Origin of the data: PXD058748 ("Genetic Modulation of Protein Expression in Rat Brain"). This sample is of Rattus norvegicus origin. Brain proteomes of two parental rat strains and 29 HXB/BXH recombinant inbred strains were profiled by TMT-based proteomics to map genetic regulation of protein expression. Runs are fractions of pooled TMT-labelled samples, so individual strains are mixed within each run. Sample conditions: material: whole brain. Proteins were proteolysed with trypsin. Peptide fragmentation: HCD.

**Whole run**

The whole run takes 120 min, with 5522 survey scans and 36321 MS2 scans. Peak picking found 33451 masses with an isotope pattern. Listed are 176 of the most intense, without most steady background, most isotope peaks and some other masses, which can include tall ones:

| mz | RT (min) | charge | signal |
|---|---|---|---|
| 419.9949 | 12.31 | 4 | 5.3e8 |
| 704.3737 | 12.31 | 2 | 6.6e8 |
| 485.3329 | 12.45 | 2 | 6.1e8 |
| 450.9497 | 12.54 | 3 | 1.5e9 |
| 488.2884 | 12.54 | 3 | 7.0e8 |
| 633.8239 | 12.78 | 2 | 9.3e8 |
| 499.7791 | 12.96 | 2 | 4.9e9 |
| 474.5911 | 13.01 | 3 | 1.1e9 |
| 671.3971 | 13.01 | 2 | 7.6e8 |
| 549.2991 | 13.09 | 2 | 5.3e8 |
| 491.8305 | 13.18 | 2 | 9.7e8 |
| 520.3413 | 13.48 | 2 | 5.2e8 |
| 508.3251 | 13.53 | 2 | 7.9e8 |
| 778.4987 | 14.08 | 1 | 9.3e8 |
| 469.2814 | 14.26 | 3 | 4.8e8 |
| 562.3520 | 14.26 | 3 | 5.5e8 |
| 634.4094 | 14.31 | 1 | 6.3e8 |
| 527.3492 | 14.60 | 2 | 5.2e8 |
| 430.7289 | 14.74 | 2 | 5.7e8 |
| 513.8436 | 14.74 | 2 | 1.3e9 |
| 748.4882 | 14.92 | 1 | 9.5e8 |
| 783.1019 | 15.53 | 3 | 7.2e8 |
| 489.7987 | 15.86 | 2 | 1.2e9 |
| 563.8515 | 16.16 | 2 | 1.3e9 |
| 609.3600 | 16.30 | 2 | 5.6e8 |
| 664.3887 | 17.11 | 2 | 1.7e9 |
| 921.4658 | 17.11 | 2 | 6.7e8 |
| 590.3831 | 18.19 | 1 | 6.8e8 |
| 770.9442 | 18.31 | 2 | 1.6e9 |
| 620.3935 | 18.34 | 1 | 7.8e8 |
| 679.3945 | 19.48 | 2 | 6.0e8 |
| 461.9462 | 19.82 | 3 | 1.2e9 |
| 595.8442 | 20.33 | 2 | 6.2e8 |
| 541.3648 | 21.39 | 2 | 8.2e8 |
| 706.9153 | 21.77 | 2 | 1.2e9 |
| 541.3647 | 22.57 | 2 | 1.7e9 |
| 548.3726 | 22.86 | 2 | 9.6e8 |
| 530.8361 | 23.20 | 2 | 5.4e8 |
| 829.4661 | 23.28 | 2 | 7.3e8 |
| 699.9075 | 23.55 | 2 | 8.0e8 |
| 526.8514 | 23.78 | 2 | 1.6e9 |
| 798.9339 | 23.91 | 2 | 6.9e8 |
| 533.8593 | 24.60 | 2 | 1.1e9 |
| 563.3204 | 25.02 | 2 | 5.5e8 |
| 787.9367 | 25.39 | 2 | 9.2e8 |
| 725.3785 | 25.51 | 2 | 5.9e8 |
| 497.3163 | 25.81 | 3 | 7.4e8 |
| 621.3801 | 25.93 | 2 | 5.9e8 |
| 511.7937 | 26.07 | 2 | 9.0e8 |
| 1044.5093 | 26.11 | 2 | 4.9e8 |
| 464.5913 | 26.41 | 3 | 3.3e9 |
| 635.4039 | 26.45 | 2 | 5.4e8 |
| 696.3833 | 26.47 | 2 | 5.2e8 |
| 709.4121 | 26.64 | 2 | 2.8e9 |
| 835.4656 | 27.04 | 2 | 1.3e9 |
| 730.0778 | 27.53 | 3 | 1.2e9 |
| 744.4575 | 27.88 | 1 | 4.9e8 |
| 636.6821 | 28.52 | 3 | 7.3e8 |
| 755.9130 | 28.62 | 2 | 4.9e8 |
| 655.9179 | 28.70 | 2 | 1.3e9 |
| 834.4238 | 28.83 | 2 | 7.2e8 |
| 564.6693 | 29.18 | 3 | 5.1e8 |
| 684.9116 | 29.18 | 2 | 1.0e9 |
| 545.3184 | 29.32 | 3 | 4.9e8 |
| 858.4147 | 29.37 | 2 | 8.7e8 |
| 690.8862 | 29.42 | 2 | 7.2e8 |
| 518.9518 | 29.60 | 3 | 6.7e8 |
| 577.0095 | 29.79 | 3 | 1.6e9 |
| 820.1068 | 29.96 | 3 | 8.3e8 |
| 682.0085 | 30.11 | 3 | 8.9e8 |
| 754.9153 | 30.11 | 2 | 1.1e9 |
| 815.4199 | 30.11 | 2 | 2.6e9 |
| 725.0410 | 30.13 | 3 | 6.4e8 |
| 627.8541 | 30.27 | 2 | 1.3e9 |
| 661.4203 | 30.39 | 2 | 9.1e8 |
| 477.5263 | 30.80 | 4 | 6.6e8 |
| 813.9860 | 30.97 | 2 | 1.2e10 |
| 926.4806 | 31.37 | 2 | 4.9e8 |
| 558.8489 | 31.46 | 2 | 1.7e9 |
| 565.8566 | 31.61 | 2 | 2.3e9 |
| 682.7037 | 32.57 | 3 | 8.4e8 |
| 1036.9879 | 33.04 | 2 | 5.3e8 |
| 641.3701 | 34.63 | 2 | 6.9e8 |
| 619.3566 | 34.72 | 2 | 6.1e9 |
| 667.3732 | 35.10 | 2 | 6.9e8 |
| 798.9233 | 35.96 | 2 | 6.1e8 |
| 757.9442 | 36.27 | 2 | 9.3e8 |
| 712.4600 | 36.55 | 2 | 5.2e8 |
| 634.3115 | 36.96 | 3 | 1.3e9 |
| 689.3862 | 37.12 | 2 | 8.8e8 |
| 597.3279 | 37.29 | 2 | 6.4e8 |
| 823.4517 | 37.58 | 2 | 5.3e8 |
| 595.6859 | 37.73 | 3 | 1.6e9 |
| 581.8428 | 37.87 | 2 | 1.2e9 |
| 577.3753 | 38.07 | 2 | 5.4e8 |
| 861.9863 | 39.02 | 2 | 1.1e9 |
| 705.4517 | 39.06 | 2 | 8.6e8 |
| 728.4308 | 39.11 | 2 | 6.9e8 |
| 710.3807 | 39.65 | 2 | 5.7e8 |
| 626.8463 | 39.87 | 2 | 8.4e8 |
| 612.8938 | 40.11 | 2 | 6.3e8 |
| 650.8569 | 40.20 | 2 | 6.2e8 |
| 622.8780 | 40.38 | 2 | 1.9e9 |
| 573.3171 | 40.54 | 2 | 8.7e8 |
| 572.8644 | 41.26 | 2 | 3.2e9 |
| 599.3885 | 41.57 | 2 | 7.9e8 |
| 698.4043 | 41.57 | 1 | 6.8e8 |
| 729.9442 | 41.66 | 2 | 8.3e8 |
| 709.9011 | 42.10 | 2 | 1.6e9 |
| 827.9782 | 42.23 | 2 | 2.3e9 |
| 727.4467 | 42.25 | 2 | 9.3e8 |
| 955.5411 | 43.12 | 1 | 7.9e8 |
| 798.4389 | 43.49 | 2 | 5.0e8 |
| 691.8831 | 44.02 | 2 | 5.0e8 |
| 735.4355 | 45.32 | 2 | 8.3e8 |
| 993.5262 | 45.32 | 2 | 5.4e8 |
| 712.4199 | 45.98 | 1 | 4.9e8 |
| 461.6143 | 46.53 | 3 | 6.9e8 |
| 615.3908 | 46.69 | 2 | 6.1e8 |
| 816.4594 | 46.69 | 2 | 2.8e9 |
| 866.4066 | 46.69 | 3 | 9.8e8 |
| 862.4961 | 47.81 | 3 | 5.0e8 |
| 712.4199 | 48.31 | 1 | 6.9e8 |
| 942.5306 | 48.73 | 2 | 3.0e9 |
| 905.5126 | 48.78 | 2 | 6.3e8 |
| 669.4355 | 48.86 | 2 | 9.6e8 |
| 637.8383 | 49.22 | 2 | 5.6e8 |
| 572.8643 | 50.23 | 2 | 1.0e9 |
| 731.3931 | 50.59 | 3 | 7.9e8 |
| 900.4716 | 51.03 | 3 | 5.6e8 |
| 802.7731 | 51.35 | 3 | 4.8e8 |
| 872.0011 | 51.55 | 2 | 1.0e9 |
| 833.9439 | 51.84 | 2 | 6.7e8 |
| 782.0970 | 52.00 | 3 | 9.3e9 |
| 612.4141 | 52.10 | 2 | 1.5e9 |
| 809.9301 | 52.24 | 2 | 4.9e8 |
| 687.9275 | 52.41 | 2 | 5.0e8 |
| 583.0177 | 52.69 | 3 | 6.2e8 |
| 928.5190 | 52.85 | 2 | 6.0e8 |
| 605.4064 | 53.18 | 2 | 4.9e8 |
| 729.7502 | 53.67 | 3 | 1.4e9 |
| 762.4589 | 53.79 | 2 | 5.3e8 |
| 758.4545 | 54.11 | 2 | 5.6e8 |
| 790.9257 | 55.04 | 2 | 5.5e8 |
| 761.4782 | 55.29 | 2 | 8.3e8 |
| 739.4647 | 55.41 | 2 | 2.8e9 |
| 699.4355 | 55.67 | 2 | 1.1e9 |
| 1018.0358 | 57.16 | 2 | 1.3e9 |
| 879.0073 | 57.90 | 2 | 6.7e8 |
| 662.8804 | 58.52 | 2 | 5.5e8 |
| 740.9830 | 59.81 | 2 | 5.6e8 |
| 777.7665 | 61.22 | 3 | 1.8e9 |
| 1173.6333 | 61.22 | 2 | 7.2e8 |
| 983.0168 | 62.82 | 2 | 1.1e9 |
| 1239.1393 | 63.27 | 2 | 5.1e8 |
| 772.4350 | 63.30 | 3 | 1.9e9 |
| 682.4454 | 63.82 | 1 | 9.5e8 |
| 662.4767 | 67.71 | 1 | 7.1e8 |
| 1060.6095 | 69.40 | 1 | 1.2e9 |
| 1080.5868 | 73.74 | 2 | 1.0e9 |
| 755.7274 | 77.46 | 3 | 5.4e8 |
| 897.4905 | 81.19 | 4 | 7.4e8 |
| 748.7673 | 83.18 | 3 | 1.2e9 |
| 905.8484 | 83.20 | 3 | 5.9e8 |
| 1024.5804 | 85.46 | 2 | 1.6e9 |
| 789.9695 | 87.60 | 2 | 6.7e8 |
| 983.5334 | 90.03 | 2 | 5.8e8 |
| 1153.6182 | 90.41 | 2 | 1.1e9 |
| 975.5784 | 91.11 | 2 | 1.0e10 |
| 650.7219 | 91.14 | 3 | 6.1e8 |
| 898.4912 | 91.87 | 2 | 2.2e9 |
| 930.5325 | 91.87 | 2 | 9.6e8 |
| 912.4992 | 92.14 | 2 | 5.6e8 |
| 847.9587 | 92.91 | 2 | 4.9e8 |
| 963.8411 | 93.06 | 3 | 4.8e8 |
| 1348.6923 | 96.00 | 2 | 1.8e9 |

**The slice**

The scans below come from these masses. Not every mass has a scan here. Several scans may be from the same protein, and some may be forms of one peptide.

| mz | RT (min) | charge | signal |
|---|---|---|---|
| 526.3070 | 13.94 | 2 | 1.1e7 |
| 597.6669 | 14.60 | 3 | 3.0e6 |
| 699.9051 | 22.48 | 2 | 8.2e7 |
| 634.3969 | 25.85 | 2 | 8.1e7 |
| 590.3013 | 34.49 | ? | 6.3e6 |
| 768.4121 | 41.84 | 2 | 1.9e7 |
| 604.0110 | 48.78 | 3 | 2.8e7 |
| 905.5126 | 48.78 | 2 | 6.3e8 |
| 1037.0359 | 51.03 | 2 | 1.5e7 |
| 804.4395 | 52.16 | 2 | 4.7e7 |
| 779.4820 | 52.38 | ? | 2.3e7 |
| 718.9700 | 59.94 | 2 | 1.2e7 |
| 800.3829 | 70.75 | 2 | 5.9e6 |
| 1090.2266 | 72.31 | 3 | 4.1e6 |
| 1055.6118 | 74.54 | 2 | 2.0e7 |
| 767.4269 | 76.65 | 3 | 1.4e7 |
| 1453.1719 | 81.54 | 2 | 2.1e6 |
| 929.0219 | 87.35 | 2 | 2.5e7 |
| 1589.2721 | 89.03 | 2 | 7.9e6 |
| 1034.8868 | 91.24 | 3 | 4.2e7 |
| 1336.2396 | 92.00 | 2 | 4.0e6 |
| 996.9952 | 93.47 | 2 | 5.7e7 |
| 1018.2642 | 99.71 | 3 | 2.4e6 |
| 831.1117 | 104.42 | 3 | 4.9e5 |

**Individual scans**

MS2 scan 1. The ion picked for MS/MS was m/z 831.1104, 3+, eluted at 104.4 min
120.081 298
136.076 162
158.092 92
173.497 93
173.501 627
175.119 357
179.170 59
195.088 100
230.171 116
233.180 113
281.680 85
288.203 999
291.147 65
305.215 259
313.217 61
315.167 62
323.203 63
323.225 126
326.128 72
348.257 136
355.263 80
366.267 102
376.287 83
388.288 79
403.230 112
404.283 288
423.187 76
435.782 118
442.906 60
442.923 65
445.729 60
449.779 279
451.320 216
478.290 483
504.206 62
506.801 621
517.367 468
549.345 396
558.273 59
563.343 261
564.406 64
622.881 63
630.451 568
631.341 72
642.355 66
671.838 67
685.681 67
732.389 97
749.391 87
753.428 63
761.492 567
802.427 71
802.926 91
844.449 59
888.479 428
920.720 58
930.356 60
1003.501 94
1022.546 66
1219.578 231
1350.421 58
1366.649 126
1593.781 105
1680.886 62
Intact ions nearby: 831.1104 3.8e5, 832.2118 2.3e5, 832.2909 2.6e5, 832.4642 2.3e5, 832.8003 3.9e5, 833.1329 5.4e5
Sequence: (+304.21)-VLIMHGGLFSEDGVTLDDIR
Confidence: very strong, 99%
Protein: Serine/threonine-protein phosphatase 5 (Ppp5c, P53042)
Ions assigned: 175.119 (y1), 288.203 (y2), 403.230 (y3), 631.341 (y5), 732.389 (y6), 888.479 (y8), 1003.501 (y9), 1219.578 (y11), 1366.649 (y12), 1593.781 (y15), 404.283 (b1), 517.367 (b2), 630.451 (b3), 761.492 (b4), 449.779 (b5++), 478.290 (b6++), 506.801 (b7++), 563.343 (b8++), 802.427 (b12++), 158.092 (y1-NH3), 376.287 (a1), 195.088 (internal HG), 326.128 (internal MHG), 120.081 (imm F), 305.215 (intact tag), 802.926 (b12++ isotope)

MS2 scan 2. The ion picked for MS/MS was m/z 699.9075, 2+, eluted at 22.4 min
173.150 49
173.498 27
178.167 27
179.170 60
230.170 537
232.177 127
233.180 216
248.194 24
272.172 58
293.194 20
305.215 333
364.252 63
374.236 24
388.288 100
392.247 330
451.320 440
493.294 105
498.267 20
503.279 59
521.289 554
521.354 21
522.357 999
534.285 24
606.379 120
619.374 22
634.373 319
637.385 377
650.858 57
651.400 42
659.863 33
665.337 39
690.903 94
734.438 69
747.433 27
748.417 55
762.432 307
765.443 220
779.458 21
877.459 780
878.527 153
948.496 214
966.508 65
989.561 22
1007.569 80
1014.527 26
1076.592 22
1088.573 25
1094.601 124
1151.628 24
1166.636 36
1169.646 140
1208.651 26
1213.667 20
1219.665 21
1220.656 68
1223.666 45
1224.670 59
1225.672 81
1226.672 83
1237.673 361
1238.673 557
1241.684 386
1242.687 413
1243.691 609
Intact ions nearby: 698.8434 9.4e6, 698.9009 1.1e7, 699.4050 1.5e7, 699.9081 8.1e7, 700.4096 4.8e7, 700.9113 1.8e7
Sequence: (+304.21)-SELQDAK(+304.21)
Confidence: strong, 95%
Protein: Talin 2 (Tln2, D3ZA84)
Ions assigned: 451.320 (y1), 522.357 (y2), 637.385 (y3), 765.443 (y4), 878.527 (y5), 1007.569 (y6), 392.247 (b1), 521.289 (b2), 634.373 (b3), 762.432 (b4), 877.459 (b5), 948.496 (b6), 619.374 (y3-H2O), 747.433 (y4-H2O), 748.417 (y4-NH3), 989.561 (y6-H2O), 503.279 (b2-H2O), 364.252 (a1), 493.294 (a2), 606.379 (a3), 734.438 (a4), 690.903 (parent-H2O++), 305.215 (intact tag)

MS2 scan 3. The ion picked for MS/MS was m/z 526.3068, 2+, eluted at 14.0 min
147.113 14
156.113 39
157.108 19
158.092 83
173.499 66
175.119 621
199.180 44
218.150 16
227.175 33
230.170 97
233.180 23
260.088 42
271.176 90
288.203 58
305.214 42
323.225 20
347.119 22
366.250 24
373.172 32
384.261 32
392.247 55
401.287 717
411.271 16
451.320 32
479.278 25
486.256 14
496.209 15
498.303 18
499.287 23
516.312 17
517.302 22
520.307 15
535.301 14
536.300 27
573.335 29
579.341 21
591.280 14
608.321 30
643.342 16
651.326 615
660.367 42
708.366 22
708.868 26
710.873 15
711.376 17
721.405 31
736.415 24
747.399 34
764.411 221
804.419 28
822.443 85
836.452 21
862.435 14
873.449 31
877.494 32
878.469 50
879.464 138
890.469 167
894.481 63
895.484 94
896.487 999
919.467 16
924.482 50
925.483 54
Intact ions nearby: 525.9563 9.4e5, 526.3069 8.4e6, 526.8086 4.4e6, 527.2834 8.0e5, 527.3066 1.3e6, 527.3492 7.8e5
Sequence: (+304.21)-SSGDLLR
Confidence: very strong, 99%
Protein: GTP:AMP phosphotransferase AK3, mitochondrial (Ak3, A0A8I6G902)
Ions assigned: 175.119 (y1), 288.203 (y2), 401.287 (y3), 516.312 (y4), 573.335 (y5), 660.367 (y6), 392.247 (b1), 479.278 (b2), 536.300 (b3), 651.326 (b4), 764.411 (b5), 877.494 (b6), 157.108 (y1-H2O), 158.092 (y1-NH3), 271.176 (y2-NH3), 384.261 (y3-NH3), 498.303 (y4-H2O), 499.287 (y4-NH3), 643.342 (y6-NH3), 736.415 (a5), 517.302 (parent-H2O++), 199.180 (internal LL-CO), 227.175 (internal LL), 260.088 (internal SGD), 373.172 (internal SGDL), 305.214 (intact tag)

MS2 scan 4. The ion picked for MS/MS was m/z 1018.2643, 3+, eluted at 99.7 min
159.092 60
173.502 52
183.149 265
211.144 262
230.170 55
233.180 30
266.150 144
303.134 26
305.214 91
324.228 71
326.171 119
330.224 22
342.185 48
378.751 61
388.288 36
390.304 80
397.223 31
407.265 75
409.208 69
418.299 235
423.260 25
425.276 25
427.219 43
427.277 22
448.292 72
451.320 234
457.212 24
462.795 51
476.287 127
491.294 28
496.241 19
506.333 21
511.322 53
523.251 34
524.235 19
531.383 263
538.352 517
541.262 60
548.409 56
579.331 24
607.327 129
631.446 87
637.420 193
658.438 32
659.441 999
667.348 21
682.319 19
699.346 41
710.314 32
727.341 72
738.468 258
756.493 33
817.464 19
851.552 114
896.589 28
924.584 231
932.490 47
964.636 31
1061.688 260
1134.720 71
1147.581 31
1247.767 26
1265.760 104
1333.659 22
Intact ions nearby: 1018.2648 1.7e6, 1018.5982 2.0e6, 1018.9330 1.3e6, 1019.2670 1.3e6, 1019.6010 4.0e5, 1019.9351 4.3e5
Sequence: (+304.21)-LLQPPAPIMPLDTNWPLLTVSK(+304.21)
Confidence: very strong, 99%
Protein: Coatomer subunit alpha (Copa, G3V6T1)
Ions assigned: 451.320 (y1), 538.352 (y2), 637.420 (y3), 738.468 (y4), 851.552 (y5), 964.636 (y6), 1061.688 (y7), 1247.767 (y8), 418.299 (b1), 531.383 (b2), 659.441 (b3), 756.493 (b4), 924.584 (b6), 1134.720 (b8), 1265.760 (b9), 390.304 (a1), 631.446 (a3), 896.589 (a6), 183.149 (internal PI-CO), 211.144 (internal PI), 266.150 (internal PPA), 324.228 (internal PLL), 326.171 (internal PLD), 342.185 (internal PIM), 397.223 (internal WPL), 425.276 (internal PLLT), 427.219 (internal PLDT), 457.212 (internal MPLD), 476.287 (internal PPAPI), 541.262 (internal PLDTN), 607.327 (internal PPAPIM), 667.348 (internal PIMPLD), 727.341 (internal PLDTNW), 159.092 (imm W), 305.214 (intact tag)

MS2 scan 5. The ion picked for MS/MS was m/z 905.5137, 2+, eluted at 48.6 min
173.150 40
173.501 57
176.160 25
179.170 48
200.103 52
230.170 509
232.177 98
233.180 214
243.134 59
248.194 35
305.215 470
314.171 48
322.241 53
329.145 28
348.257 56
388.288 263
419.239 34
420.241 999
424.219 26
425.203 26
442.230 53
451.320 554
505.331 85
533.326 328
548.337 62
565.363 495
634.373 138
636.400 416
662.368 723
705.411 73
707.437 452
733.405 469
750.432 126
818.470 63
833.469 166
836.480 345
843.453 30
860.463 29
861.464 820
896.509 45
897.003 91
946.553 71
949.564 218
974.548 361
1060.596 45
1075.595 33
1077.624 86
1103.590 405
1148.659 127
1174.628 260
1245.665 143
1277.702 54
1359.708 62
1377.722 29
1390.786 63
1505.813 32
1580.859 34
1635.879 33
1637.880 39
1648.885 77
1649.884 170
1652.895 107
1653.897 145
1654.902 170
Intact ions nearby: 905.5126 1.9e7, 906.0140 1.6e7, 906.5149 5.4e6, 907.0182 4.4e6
Sequence: (+304.21)-DLEAQIEAANK(+304.21)
Confidence: very strong, 99%
Protein: Myosin-10 (Myh10, Q9JLT0)
Ions assigned: 451.320 (y1), 565.363 (y2), 636.400 (y3), 707.437 (y4), 836.480 (y5), 949.564 (y6), 1077.624 (y7), 1148.659 (y8), 1277.702 (y9), 1390.786 (y10), 420.241 (b1), 533.326 (b2), 662.368 (b3), 733.405 (b4), 861.464 (b5), 974.548 (b6), 1103.590 (b7), 1174.628 (b8), 1245.665 (b9), 1359.708 (b10), 548.337 (y2-NH3), 818.470 (y5-H2O), 1060.596 (y7-NH3), 843.453 (b5-H2O), 505.331 (a2), 634.373 (a3), 705.411 (a4), 833.469 (a5), 946.553 (a6), 1075.595 (a7), 896.509 (parent-H2O++), 897.003 (parent-NH3++), 200.103 (internal AQ), 243.134 (internal LE), 314.171 (internal LEA), 329.145 (internal EAQ), 442.230 (internal LEAQ), 305.215 (intact tag)

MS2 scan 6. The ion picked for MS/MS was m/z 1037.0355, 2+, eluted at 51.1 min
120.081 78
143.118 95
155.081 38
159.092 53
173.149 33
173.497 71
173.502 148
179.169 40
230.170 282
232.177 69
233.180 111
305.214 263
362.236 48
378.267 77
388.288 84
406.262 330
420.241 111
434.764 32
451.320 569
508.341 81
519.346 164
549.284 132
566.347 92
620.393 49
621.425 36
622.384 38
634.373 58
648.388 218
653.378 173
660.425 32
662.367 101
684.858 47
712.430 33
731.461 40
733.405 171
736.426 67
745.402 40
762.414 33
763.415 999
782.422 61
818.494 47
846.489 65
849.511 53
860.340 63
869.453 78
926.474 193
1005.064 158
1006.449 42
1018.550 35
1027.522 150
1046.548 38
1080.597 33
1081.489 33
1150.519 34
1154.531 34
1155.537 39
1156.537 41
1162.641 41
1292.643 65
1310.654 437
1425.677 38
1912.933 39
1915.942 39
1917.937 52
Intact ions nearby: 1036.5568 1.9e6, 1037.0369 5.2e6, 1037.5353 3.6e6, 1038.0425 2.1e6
Sequence: (+304.21)-TLEDPWTGSESDK(+304.21)
Confidence: very strong, 99%
Protein: DnaJ homolog subfamily C member 16 (Dnajc16, Q5FVM7)
Ions assigned: 451.320 (y1), 566.347 (y2), 653.378 (y3), 782.422 (y4), 869.453 (y5), 926.474 (y6), 1027.522 (y7), 1310.654 (y9), 1425.677 (y10), 406.262 (b1), 519.346 (b2), 648.388 (b3), 763.415 (b4), 1046.548 (b6), 1292.643 (y9-H2O), 745.402 (b4-H2O), 378.267 (a1), 620.393 (a3), 1018.550 (a6), 159.092 (imm W), 305.214 (intact tag)

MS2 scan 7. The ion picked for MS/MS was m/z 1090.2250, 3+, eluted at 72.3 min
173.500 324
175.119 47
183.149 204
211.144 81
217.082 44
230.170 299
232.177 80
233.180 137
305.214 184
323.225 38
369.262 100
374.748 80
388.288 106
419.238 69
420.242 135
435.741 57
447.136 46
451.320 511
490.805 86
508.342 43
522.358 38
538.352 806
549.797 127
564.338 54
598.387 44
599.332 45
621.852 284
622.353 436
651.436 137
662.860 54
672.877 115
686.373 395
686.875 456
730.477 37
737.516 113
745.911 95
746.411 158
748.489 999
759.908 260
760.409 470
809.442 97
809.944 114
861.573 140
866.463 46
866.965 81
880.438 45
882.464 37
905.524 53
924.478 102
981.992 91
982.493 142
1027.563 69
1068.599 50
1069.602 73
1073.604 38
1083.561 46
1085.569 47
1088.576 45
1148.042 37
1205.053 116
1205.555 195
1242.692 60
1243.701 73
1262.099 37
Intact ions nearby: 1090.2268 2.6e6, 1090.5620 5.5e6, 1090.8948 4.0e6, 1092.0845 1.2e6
Sequence: (+304.21)-K(+304.21)GGEFDEFVNDDTDDDLPISK(+304.21)
Confidence: very strong, 99%
Protein: RNA polymerase-associated protein CTR9 homolog (Ctr9, G3V897)
Ions assigned: 451.320 (y1), 538.352 (y2), 651.436 (y3), 748.489 (y4), 374.748 (y4++), 861.573 (y5), 737.516 (b1), 369.262 (b1++), 490.805 (b4++), 564.338 (b5++), 1242.692 (b6), 621.852 (b6++), 686.373 (b7++), 759.908 (b8++), 809.442 (b9++), 866.463 (b10++), 730.477 (y4-H2O), 183.149 (internal LP-CO), 211.144 (internal LP), 217.082 (internal DT), 447.136 (internal DDTD), 305.214 (intact tag), 686.875 (b7++ isotope), 760.409 (b8++ isotope), 809.944 (b9++ isotope), 866.965 (b10++ isotope), 1243.701 (b6 isotope)

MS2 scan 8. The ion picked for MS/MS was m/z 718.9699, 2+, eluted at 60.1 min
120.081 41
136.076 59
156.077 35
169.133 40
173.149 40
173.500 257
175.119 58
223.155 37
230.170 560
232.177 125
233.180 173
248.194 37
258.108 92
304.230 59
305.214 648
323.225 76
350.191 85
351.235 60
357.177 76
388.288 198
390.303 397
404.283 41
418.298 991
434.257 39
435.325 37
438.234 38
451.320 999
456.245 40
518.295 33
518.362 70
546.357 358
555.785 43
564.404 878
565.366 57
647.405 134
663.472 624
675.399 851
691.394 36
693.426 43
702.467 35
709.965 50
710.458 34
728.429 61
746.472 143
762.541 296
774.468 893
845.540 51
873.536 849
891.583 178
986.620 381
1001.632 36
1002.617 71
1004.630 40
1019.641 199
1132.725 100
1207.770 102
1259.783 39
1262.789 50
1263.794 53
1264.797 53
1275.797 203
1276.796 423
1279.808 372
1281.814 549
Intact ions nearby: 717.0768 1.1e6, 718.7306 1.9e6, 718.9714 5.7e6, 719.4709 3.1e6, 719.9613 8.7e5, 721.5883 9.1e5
Sequence: (+304.21)-LQEVVLK(+304.21)
Confidence: very strong, 99%
Protein: Apoptosis-inducing factor 3 (Aifm3, D3ZF03)
Ions assigned: 451.320 (y1), 564.404 (y2), 663.472 (y3), 762.541 (y4), 891.583 (y5), 1019.641 (y6), 418.298 (b1), 546.357 (b2), 675.399 (b3), 774.468 (b4), 873.536 (b5), 986.620 (b6), 1001.632 (y6-H2O), 1002.617 (y6-NH3), 390.303 (a1), 518.362 (a2), 647.405 (a3), 746.472 (a4), 845.540 (a5), 709.965 (parent-H2O++), 710.458 (parent-NH3++), 258.108 (internal QE), 357.177 (internal QEV), 456.245 (internal QEVV), 305.214 (intact tag)

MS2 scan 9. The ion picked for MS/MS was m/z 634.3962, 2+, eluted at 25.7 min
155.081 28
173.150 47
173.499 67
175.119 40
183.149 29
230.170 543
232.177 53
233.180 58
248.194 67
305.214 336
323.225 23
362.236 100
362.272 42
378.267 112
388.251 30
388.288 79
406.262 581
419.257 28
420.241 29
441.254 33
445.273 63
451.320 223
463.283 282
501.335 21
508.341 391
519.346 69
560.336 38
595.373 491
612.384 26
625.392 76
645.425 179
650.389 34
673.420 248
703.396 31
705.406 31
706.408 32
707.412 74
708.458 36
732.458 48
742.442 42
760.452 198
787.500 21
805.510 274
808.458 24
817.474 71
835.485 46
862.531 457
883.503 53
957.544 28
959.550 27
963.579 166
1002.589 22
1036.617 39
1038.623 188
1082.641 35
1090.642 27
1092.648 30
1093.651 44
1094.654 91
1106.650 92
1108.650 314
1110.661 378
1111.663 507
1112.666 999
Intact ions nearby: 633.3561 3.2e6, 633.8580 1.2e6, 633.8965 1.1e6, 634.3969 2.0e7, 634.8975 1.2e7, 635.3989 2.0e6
Sequence: (+304.21)-TGPLSGK(+304.21)
Confidence: very strong, 99%
Protein: Probable ATP-dependent RNA helicase DDX5 (Ddx5, A0A8I6G4Y3)
Ions assigned: 451.320 (y1), 508.341 (y2), 595.373 (y3), 708.458 (y4), 805.510 (y5), 862.531 (y6), 406.262 (b1), 463.283 (b2), 560.336 (b3), 673.420 (b4), 760.452 (b5), 817.474 (b6), 787.500 (y5-H2O), 445.273 (b2-H2O), 742.442 (b5-H2O), 378.267 (a1), 645.425 (a4), 732.458 (a5), 625.392 (parent-H2O++), 155.081 (internal GP), 305.214 (intact tag)

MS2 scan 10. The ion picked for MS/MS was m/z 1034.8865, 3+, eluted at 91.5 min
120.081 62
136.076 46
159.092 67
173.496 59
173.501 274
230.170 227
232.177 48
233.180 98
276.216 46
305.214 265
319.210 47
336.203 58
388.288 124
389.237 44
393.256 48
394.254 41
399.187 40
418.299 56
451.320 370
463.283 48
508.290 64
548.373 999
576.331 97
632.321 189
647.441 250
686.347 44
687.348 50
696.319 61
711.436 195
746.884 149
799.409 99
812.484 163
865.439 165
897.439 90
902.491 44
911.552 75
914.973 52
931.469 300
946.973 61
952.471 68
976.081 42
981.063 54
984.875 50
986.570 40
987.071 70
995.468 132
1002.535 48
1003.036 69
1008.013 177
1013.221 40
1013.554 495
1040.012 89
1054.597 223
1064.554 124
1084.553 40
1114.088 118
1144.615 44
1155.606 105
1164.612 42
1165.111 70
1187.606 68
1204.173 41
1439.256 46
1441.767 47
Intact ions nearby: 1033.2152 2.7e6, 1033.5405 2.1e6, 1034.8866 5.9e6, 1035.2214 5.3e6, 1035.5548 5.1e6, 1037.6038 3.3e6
Sequence: (+304.21)-M(+15.99)EDIADFPVRPSDVWIVTYPK(+304.21)
Confidence: very strong, 99%
Protein: Sulfotransferase 4A1 (Sult4a1, P63047)
Ions assigned: 451.320 (y1), 548.373 (y2), 711.436 (y3), 812.484 (y4), 911.552 (y5), 981.063 (y14++), 1054.597 (y15++), 1204.173 (y18++), 696.319 (b3), 995.468 (b6), 897.439 (b13++), 946.973 (b14++), 1040.012 (b15++), 632.321 (b3-CH4SO), 931.469 (b6-CH4SO), 1187.606 (b18-H2O++), 1013.554 (parent-CH4SO+++), 399.187 (internal PSDV), 120.081 (imm F), 136.076 (imm Y), 159.092 (imm W), 305.214 (intact tag)

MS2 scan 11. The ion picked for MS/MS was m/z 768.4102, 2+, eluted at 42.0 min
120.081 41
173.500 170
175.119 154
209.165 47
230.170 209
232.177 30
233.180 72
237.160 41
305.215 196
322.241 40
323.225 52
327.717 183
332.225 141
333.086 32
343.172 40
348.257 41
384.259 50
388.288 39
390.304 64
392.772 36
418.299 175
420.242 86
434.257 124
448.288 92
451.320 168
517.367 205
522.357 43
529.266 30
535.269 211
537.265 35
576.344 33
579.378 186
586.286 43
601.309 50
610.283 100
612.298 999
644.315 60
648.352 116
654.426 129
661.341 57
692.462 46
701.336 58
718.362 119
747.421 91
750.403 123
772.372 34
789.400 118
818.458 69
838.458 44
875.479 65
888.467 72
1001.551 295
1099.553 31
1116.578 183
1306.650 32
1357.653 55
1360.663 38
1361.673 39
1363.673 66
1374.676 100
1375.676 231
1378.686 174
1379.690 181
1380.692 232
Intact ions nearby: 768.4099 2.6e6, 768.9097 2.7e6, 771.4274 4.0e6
Sequence: (+304.21)-DDLVAGPGFGGAR
Confidence: very strong, 99%
Protein: Palmitoyltransferase (Zdhhc8, A0ABK0LHP6)
Ions assigned: 175.119 (y1), 661.341 (y7), 718.362 (y8), 789.400 (y9), 888.467 (y10), 1001.551 (y11), 1116.578 (y12), 420.242 (b1), 535.269 (b2), 648.352 (b3), 747.421 (b4), 818.458 (b5), 875.479 (b6), 343.172 (y4-NH3), 644.315 (y7-NH3), 701.336 (y8-NH3), 772.372 (y9-NH3), 1099.553 (y12-NH3), 120.081 (imm F), 305.215 (intact tag)

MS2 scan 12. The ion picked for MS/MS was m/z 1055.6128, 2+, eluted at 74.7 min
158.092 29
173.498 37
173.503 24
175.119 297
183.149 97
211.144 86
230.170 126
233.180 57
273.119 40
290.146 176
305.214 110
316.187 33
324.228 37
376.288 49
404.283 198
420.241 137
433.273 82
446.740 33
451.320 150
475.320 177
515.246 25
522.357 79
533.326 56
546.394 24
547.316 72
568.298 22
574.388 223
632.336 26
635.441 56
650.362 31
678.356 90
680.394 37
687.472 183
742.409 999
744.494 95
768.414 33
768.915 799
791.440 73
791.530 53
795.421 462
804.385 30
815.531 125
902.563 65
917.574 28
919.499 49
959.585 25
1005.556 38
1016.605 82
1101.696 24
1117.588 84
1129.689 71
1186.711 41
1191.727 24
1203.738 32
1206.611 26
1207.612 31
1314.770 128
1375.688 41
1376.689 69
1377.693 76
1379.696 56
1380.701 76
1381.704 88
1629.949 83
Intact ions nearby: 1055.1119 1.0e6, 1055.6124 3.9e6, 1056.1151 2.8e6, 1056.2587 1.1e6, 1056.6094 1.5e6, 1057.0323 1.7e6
Sequence: (+304.21)-QNMLQGTEIGVLAK(+304.21)
Confidence: strong, 90%
Protein: GTP:AMP phosphotransferase AK3, mitochondrial (Ak3, A0A8I6G902)
Ions assigned: 451.320 (y1), 522.357 (y2), 635.441 (y3), 791.530 (y5), 1191.727 (y9), 433.273 (b1), 547.316 (b2), 678.356 (b3), 791.440 (b4), 919.499 (b5), 1206.611 (b8), 650.362 (a3), 305.214 (intact tag), 1207.612 (b8 isotope)

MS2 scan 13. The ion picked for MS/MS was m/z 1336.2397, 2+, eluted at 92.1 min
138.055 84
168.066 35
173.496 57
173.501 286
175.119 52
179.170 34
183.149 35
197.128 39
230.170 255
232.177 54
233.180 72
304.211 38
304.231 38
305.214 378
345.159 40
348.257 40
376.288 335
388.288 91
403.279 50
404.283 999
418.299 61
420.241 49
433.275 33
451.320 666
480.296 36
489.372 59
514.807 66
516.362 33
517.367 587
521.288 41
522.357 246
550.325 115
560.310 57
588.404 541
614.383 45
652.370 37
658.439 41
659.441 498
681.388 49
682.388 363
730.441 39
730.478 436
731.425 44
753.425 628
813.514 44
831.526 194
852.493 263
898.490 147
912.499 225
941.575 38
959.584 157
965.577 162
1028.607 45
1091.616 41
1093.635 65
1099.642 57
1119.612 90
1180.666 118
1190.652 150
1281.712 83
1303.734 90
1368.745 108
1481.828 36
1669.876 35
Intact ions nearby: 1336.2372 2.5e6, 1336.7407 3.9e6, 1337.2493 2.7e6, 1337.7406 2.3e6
Sequence: (+304.21)-VIAAATQC(+57.02)ALSTSQLVAC(+57.02)AK(+304.21)
Confidence: very strong, 99%
Protein: Talin 2 (Tln2, D3ZA84)
Ions assigned: 451.320 (y1), 522.357 (y2), 682.388 (y3), 753.425 (y4), 852.493 (y5), 965.577 (y6), 1093.635 (y7), 1180.666 (y8), 1281.712 (y9), 1368.745 (y10), 1481.828 (y11), 404.283 (b1), 517.367 (b2), 588.404 (b3), 659.441 (b4), 730.478 (b5), 831.526 (b6), 959.584 (b7), 1119.612 (b8), 1190.652 (b9), 1303.734 (b10), 813.514 (b6-H2O), 941.575 (b7-H2O), 376.288 (a1), 489.372 (a2), 1091.616 (a8), 345.159 (internal C(+57.02)AL), 305.214 (intact tag)

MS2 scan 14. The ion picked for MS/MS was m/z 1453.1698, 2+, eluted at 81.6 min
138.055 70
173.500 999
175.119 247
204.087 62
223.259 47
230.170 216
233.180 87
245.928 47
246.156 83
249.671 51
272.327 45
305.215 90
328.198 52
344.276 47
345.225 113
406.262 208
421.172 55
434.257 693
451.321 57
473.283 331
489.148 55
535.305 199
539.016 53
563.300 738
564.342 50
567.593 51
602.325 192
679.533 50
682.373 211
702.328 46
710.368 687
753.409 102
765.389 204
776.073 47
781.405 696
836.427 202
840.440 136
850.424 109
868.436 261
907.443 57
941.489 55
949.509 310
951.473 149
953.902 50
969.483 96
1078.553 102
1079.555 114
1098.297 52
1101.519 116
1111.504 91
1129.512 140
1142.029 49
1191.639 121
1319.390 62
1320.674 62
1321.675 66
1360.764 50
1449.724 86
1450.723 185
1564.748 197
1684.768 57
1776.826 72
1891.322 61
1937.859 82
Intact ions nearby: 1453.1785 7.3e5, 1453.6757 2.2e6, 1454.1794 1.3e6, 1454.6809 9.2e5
Sequence: (+304.21)-EEFASTC(+57.02)PDDEEIELAYEQVAR
Confidence: very strong, 99%
Protein: Chloride intracellular channel protein 1 (Clic1, Q6MG61)
Ions assigned: 175.119 (y1), 246.156 (y2), 345.225 (y3), 473.283 (y4), 602.325 (y5), 765.389 (y6), 836.427 (y7), 949.509 (y8), 1078.553 (y9), 1191.639 (y10), 1320.674 (y11), 1449.724 (y12), 1564.748 (y13), 1776.826 (y15), 434.257 (b1), 563.300 (b2), 710.368 (b3), 781.405 (b4), 868.436 (b5), 969.483 (b6), 1129.512 (b7), 328.198 (y3-NH3), 850.424 (b5-H2O), 951.473 (b6-H2O), 1111.504 (b7-H2O), 406.262 (a1), 535.305 (a2), 682.373 (a3), 753.409 (a4), 840.440 (a5), 941.489 (a6), 1101.519 (a7), 421.172 (internal YEQ), 489.148 (internal DDEE), 305.215 (intact tag), 1079.555 (y9 isotope), 1321.675 (y11 isotope)

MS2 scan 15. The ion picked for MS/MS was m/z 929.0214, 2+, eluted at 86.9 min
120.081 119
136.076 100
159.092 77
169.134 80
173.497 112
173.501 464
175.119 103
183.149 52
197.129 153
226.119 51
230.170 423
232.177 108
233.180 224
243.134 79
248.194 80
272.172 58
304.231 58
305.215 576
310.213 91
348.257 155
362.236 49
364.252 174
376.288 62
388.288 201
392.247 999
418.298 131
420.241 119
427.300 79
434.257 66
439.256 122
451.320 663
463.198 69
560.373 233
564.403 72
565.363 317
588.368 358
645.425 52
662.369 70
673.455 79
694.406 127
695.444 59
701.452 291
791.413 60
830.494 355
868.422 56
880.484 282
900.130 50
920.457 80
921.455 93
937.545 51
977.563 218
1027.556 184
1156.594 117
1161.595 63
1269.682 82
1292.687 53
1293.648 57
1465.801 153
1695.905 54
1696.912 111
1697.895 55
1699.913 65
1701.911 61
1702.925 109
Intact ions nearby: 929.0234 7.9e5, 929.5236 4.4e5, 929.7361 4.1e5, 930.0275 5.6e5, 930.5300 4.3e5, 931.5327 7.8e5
Sequence: (+304.21)-SPVIEFWENK(+304.21)
Confidence: very strong, 99%
Protein: Sodium- and chloride-dependent creatine transporter 1 (Slc6a8, P28570)
Ions assigned: 451.320 (y1), 565.363 (y2), 694.406 (y3), 880.484 (y4), 1027.556 (y5), 1156.594 (y6), 1269.682 (y7), 1465.801 (y9), 392.247 (b1), 588.368 (b3), 701.452 (b4), 830.494 (b5), 977.563 (b6), 1292.687 (b8), 364.252 (a1), 560.373 (a3), 673.455 (a4), 169.134 (internal PV-CO), 197.129 (internal PV), 243.134 (internal IE), 310.213 (internal PVI), 439.256 (internal PVIE), 463.198 (internal EFW), 120.081 (imm F), 159.092 (imm W), 305.215 (intact tag)
Probable second peptide in the scan: (+304.21)-DLEEEIQMLK(+304.21), charge 2, m/z 928.52; its peaks: 564.403 (y2), 662.369 (b3), 695.444 (y3), 791.413 (b4), 920.457 (b5), 1161.595 (b7)

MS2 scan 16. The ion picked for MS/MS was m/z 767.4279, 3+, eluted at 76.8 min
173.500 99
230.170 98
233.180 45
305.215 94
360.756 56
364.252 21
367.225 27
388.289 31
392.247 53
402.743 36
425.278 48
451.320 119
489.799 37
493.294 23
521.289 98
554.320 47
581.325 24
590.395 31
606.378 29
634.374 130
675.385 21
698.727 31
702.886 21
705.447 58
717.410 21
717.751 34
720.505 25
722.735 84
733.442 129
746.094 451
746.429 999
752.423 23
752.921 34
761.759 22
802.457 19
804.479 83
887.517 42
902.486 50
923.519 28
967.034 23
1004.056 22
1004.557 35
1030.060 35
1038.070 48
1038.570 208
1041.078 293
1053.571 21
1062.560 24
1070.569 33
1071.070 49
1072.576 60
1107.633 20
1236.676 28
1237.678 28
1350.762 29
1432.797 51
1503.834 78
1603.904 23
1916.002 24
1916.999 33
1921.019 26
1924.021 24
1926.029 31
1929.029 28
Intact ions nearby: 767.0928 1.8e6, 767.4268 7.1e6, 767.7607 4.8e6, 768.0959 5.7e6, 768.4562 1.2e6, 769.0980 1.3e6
Sequence: (+304.21)-SELVAM(+15.99)LEEEELRK(+304.21)
Confidence: very strong, 99%
Protein: ADP-ribosylation factor-like protein 1 (Arl1, P61212)
Ions assigned: 451.320 (y1), 720.505 (y3), 360.756 (y3++), 425.278 (y4++), 489.799 (y5++), 1107.633 (y6), 554.320 (y6++), 1236.676 (y7), 675.385 (y8++), 392.247 (b1), 521.289 (b2), 634.374 (b3), 733.442 (b4), 804.479 (b5), 590.395 (y2-NH3), 1432.797 (y9-CH4SO), 1503.834 (y10-CH4SO), 887.517 (b6-CH4SO), 364.252 (a1), 493.294 (a2), 606.378 (a3), 705.447 (a4), 746.094 (parent-CH4SO+++), 761.759 (parent-NH3+++), 305.215 (intact tag), 746.429 (parent-CH4SO+++ isotope), 1237.678 (y7 isotope)

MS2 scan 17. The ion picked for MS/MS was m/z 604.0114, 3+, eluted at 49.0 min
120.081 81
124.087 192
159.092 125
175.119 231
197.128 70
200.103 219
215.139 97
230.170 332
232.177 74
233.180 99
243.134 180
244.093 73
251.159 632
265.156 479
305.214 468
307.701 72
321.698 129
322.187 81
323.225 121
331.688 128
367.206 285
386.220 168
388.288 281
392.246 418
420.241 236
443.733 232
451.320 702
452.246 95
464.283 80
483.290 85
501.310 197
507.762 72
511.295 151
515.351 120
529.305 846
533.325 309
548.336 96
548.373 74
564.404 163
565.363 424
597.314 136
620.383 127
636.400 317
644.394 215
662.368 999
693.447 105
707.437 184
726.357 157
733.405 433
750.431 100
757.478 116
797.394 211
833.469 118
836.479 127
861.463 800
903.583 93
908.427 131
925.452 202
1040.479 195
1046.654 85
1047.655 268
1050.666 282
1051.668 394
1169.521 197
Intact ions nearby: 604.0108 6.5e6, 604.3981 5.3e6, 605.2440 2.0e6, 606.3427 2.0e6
The same neutral mass as scan 5, in a different charge state and at about the same time. The peaks in common include scan 5's b3, b4, b5, y1, y2, y3, y4 and y5.
Sequence: (+304.21)-DLEAQIEAANK(+304.21)
Confidence: very strong, 99%
Protein: Myosin-10 (Myh10, Q9JLT0)
Ions assigned: 451.320 (y1), 565.363 (y2), 636.400 (y3), 707.437 (y4), 836.479 (y5), 420.241 (b1), 533.325 (b2), 662.368 (b3), 733.405 (b4), 861.463 (b5), 548.336 (y2-NH3), 392.246 (a1), 833.469 (a5), 305.214 (intact tag)

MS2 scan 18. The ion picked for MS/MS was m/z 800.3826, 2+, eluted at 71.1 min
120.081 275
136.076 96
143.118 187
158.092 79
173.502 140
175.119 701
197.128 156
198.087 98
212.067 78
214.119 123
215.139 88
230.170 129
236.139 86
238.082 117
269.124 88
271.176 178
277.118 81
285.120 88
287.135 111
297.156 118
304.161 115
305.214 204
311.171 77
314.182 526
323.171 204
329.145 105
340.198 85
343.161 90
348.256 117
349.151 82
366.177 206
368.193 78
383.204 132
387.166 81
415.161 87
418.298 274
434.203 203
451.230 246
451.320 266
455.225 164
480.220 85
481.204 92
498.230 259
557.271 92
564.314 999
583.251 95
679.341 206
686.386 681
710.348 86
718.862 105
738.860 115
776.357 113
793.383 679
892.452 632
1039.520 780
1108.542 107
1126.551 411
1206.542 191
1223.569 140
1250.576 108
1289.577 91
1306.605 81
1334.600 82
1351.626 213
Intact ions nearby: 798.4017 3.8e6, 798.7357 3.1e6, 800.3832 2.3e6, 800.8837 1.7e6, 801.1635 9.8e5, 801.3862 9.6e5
Sequence: (+42.01)-GIM(+15.99)NSFVNDIFER
Confidence: strong, 90%
Protein: Histone H2B type 1 (Q00715)
Ions assigned: 175.119 (y1), 304.161 (y2), 451.230 (y3), 564.314 (y4), 679.341 (y5), 793.383 (y6), 892.452 (y7), 1039.520 (y8), 1126.551 (y9), 158.092 (y1-NH3), 287.135 (y2-NH3), 434.203 (y3-NH3), 776.357 (y6-NH3), 1108.542 (y9-H2O), 1223.569 (y10-NH3), 214.119 (internal VN), 277.118 (internal FE), 329.145 (internal VND), 343.161 (internal NDI), 349.151 (internal NSF), 120.081 (imm F)

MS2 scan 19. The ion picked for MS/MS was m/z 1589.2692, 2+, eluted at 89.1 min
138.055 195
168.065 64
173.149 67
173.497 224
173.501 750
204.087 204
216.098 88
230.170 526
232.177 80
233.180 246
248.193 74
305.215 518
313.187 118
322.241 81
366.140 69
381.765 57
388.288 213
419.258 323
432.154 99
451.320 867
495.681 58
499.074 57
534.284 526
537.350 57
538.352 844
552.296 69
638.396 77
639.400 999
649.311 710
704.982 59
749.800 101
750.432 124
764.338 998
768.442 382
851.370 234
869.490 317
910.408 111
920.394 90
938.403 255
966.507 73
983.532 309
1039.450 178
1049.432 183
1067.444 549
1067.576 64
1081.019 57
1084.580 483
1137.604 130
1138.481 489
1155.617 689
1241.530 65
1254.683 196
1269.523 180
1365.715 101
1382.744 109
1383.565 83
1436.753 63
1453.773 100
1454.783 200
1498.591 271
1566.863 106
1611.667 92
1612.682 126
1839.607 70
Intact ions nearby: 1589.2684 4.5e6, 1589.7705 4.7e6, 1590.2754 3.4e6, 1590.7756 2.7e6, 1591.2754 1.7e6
Sequence: (+304.21)-NDDDSSEAMNDILAQVATNTETSK(+304.21)
Confidence: very strong, 99%
Protein: AP-1 complex subunit gamma (Ap1g1, A0A8I5Y697)
Ions assigned: 451.320 (y1), 538.352 (y2), 639.400 (y3), 768.442 (y4), 869.490 (y5), 983.532 (y6), 1084.580 (y7), 1155.617 (y8), 1254.683 (y9), 1382.744 (y10), 1453.773 (y11), 1566.863 (y12), 419.258 (b1), 534.284 (b2), 649.311 (b3), 764.338 (b4), 851.370 (b5), 938.403 (b6), 1067.444 (b7), 1138.481 (b8), 1269.523 (b9), 1383.565 (b10), 1498.591 (b11), 1611.667 (b12), 750.432 (y4-H2O), 966.507 (y6-NH3), 1137.604 (y8-H2O), 1365.715 (y10-NH3), 1436.753 (y11-NH3), 920.394 (b6-H2O), 1049.432 (b7-H2O), 910.408 (a6), 1039.450 (a7), 1241.530 (a9), 216.098 (internal TN), 313.187 (internal LAQ), 432.154 (internal AMND), 305.215 (intact tag), 1612.682 (b12 isotope)

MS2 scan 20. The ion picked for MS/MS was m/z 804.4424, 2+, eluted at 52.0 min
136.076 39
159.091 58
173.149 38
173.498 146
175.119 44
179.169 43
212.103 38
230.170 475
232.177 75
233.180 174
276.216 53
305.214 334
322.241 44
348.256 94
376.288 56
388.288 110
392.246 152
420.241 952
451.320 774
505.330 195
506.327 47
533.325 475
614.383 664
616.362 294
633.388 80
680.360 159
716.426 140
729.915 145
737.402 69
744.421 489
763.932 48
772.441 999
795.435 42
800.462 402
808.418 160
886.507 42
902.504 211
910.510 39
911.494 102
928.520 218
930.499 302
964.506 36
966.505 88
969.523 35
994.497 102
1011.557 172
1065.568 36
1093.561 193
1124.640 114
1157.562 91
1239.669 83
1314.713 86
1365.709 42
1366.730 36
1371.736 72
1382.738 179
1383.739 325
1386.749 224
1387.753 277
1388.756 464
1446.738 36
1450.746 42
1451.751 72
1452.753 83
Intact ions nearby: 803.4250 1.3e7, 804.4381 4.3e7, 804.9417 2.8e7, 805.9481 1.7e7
Sequence: (+304.21)-DLM(+15.99)QWYK(+304.21)
Confidence: very strong, 99%
Protein: Serine/threonine-protein phosphatase 5 (Ppp5c, P53042)
Ions assigned: 451.320 (y1), 614.383 (y2), 800.462 (y3), 928.520 (y4), 420.241 (b1), 533.325 (b2), 680.360 (b3), 808.418 (b4), 994.497 (b5), 1157.562 (b6), 910.510 (y4-H2O), 911.494 (y4-NH3), 1011.557 (y5-CH4SO), 1124.640 (y6-CH4SO), 616.362 (b3-CH4SO), 744.421 (b4-CH4SO), 930.499 (b5-CH4SO), 1093.561 (b6-CH4SO), 392.246 (a1), 505.330 (a2), 966.505 (a5), 772.441 (parent-CH4SO++), 795.435 (parent-H2O++), 136.076 (imm Y), 159.091 (imm W), 305.214 (intact tag)

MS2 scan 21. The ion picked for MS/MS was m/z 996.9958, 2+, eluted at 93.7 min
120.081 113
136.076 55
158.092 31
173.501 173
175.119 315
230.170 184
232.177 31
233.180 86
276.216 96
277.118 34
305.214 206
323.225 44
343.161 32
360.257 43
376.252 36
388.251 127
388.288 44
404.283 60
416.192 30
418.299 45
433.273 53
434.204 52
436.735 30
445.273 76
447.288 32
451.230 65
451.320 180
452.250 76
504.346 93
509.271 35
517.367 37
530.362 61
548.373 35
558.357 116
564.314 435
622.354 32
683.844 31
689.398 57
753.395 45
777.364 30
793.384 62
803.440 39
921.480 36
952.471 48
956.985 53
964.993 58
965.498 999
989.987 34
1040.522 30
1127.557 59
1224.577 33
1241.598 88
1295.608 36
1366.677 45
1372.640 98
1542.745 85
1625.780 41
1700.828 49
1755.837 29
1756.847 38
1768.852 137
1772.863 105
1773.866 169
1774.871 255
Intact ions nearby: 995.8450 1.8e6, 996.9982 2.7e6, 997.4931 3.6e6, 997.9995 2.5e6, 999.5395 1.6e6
Against scan 18, this peptide measures about 393.23 Da heavier. The peaks in common include scan 18's y1, y3, y4 and y6.
Sequence: (+304.21)-M(+15.99)GIMNSFVNDIFER
Confidence: very strong, 99%
Protein: Histone H2B type 1 (Q00715)
Ions assigned: 175.119 (y1), 451.230 (y3), 564.314 (y4), 793.384 (y6), 452.250 (b1), 509.271 (b2), 622.354 (b3), 753.395 (b4), 158.092 (y1-NH3), 434.204 (y3-NH3), 445.273 (b2-CH4SO), 558.357 (b3-CH4SO), 689.398 (b4-CH4SO), 803.440 (b5-CH4SO), 964.993 (parent-CH4SO++), 343.161 (internal NDI), 120.081 (imm F), 305.214 (intact tag)

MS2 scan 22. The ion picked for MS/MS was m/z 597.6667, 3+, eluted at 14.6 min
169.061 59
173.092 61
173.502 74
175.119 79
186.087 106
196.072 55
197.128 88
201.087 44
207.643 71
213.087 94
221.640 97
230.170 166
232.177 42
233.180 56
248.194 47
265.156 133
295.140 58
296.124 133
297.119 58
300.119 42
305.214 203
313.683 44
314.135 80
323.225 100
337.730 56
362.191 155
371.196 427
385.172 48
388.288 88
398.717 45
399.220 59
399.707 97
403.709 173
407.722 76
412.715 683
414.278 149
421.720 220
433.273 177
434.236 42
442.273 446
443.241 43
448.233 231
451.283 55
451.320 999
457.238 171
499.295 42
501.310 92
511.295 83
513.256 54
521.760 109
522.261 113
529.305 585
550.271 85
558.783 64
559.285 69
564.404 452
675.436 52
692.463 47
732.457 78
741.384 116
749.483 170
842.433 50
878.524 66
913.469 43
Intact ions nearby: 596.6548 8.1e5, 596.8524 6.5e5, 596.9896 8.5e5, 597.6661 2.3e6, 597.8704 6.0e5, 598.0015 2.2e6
Sequence: (+304.21)-HSPDTAEGQLK(+304.21)
Confidence: very strong, 99%
Protein: RPTOR independent companion of MTOR, complex 2 (Rictor, A0A8I5ZNG4)
Ions assigned: 451.320 (y1), 564.404 (y2), 692.463 (y3), 749.483 (y4), 878.524 (y5), 442.273 (b1), 221.640 (b1++), 529.305 (b2), 265.156 (b2++), 313.683 (b3++), 741.384 (b4), 371.196 (b4++), 842.433 (b5), 421.720 (b5++), 913.469 (b6), 457.238 (b6++), 521.760 (b7++), 550.271 (b8++), 675.436 (y3-NH3), 732.457 (y4-NH3), 511.295 (b2-H2O), 362.191 (b4-H2O++), 412.715 (b5-H2O++), 448.233 (b6-H2O++), 414.278 (a1), 501.310 (a2), 173.092 (internal TA), 186.087 (internal GQ), 201.087 (internal AE), 213.087 (internal PD), 296.124 (internal PDT-H2O), 300.119 (internal SPD), 314.135 (internal PDT), 385.172 (internal PDTA), 305.214 (intact tag), 522.261 (b7++ isotope)

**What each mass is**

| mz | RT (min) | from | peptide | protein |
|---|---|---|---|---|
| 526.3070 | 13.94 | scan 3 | (+304.21)-SSGDLLR | Ak3 |
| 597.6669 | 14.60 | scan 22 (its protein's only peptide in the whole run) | (+304.21)-HSPDTAEGQLK(+304.21) | Rictor (rests on one peptide) |
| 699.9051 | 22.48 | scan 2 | (+304.21)-SELQDAK(+304.21) | Tln2 |
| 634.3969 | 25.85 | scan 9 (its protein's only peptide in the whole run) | (+304.21)-TGPLSGK(+304.21) | Ddx5 (rests on one peptide) |
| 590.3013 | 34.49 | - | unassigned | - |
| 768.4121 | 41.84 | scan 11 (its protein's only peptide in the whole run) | (+304.21)-DDLVAGPGFGGAR | Zdhhc8 (rests on one peptide) |
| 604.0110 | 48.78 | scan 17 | (+304.21)-DLEAQIEAANK(+304.21) | Myh10 |
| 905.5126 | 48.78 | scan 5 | (+304.21)-DLEAQIEAANK(+304.21) | Myh10 |
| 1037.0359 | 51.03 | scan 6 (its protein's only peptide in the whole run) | (+304.21)-TLEDPWTGSESDK(+304.21) | Dnajc16 (rests on one peptide) |
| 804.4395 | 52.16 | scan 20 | (+304.21)-DLM(+15.99)QWYK(+304.21) | Ppp5c |
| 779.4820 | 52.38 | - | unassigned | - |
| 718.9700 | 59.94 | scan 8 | (+304.21)-LQEVVLK(+304.21) | Aifm3 |
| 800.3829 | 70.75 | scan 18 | (+42.01)-GIM(+15.99)NSFVNDIFER | Histone H2B type 1 (Q00715) |
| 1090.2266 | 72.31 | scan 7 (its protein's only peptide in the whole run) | (+304.21)-K(+304.21)GGEFDEFVNDDTDDDLPISK(+304.21) | Ctr9 (rests on one peptide) |
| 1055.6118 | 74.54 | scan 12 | (+304.21)-QNMLQGTEIGVLAK(+304.21) | Ak3 |
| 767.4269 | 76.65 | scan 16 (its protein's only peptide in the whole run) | (+304.21)-SELVAM(+15.99)LEEEELRK(+304.21) | Arl1 (rests on one peptide) |
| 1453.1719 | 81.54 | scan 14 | (+304.21)-EEFASTC(+57.02)PDDEEIELAYEQVAR | Clic1 |
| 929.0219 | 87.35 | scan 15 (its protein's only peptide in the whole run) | (+304.21)-SPVIEFWENK(+304.21) | Slc6a8 (rests on one peptide) |
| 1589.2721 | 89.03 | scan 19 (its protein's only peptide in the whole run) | (+304.21)-NDDDSSEAMNDILAQVATNTETSK(+304.21) | Ap1g1 (rests on one peptide) |
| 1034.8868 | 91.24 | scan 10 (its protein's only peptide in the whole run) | (+304.21)-M(+15.99)EDIADFPVRPSDVWIVTYPK(+304.21) | Sult4a1 (rests on one peptide) |
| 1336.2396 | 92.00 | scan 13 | (+304.21)-VIAAATQC(+57.02)ALSTSQLVAC(+57.02)AK(+304.21) | Tln2 |
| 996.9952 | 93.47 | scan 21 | (+304.21)-M(+15.99)GIMNSFVNDIFER | Histone H2B type 1 (Q00715) |
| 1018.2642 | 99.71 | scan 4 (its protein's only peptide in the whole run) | (+304.21)-LLQPPAPIMPLDTNWPLLTVSK(+304.21) | Copa (rests on one peptide) |
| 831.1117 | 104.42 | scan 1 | (+304.21)-VLIMHGGLFSEDGVTLDDIR | Ppp5c |

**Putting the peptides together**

- Scans 1 and 20: 2 peptides of Serine/threonine-protein phosphatase 5 (Ppp5c, P53042). These scans cover residues 193-199 and 348-367 of its 499 residues.
- Scans 2 and 13: 2 peptides of Talin 2 (Tln2, D3ZA84). These scans cover residues 707-726 and 1066-1072 of its 2559 residues.
- Scans 3 and 12: 2 peptides of GTP:AMP phosphotransferase AK3, mitochondrial (Ak3, A0A8I6G902). These scans cover residues 37-57 of its 227 residues.
- Scans 18 and 21: 2 peptides of Histone H2B type 1 (Q00715). These scans cover residues 60-73 of its 125 residues.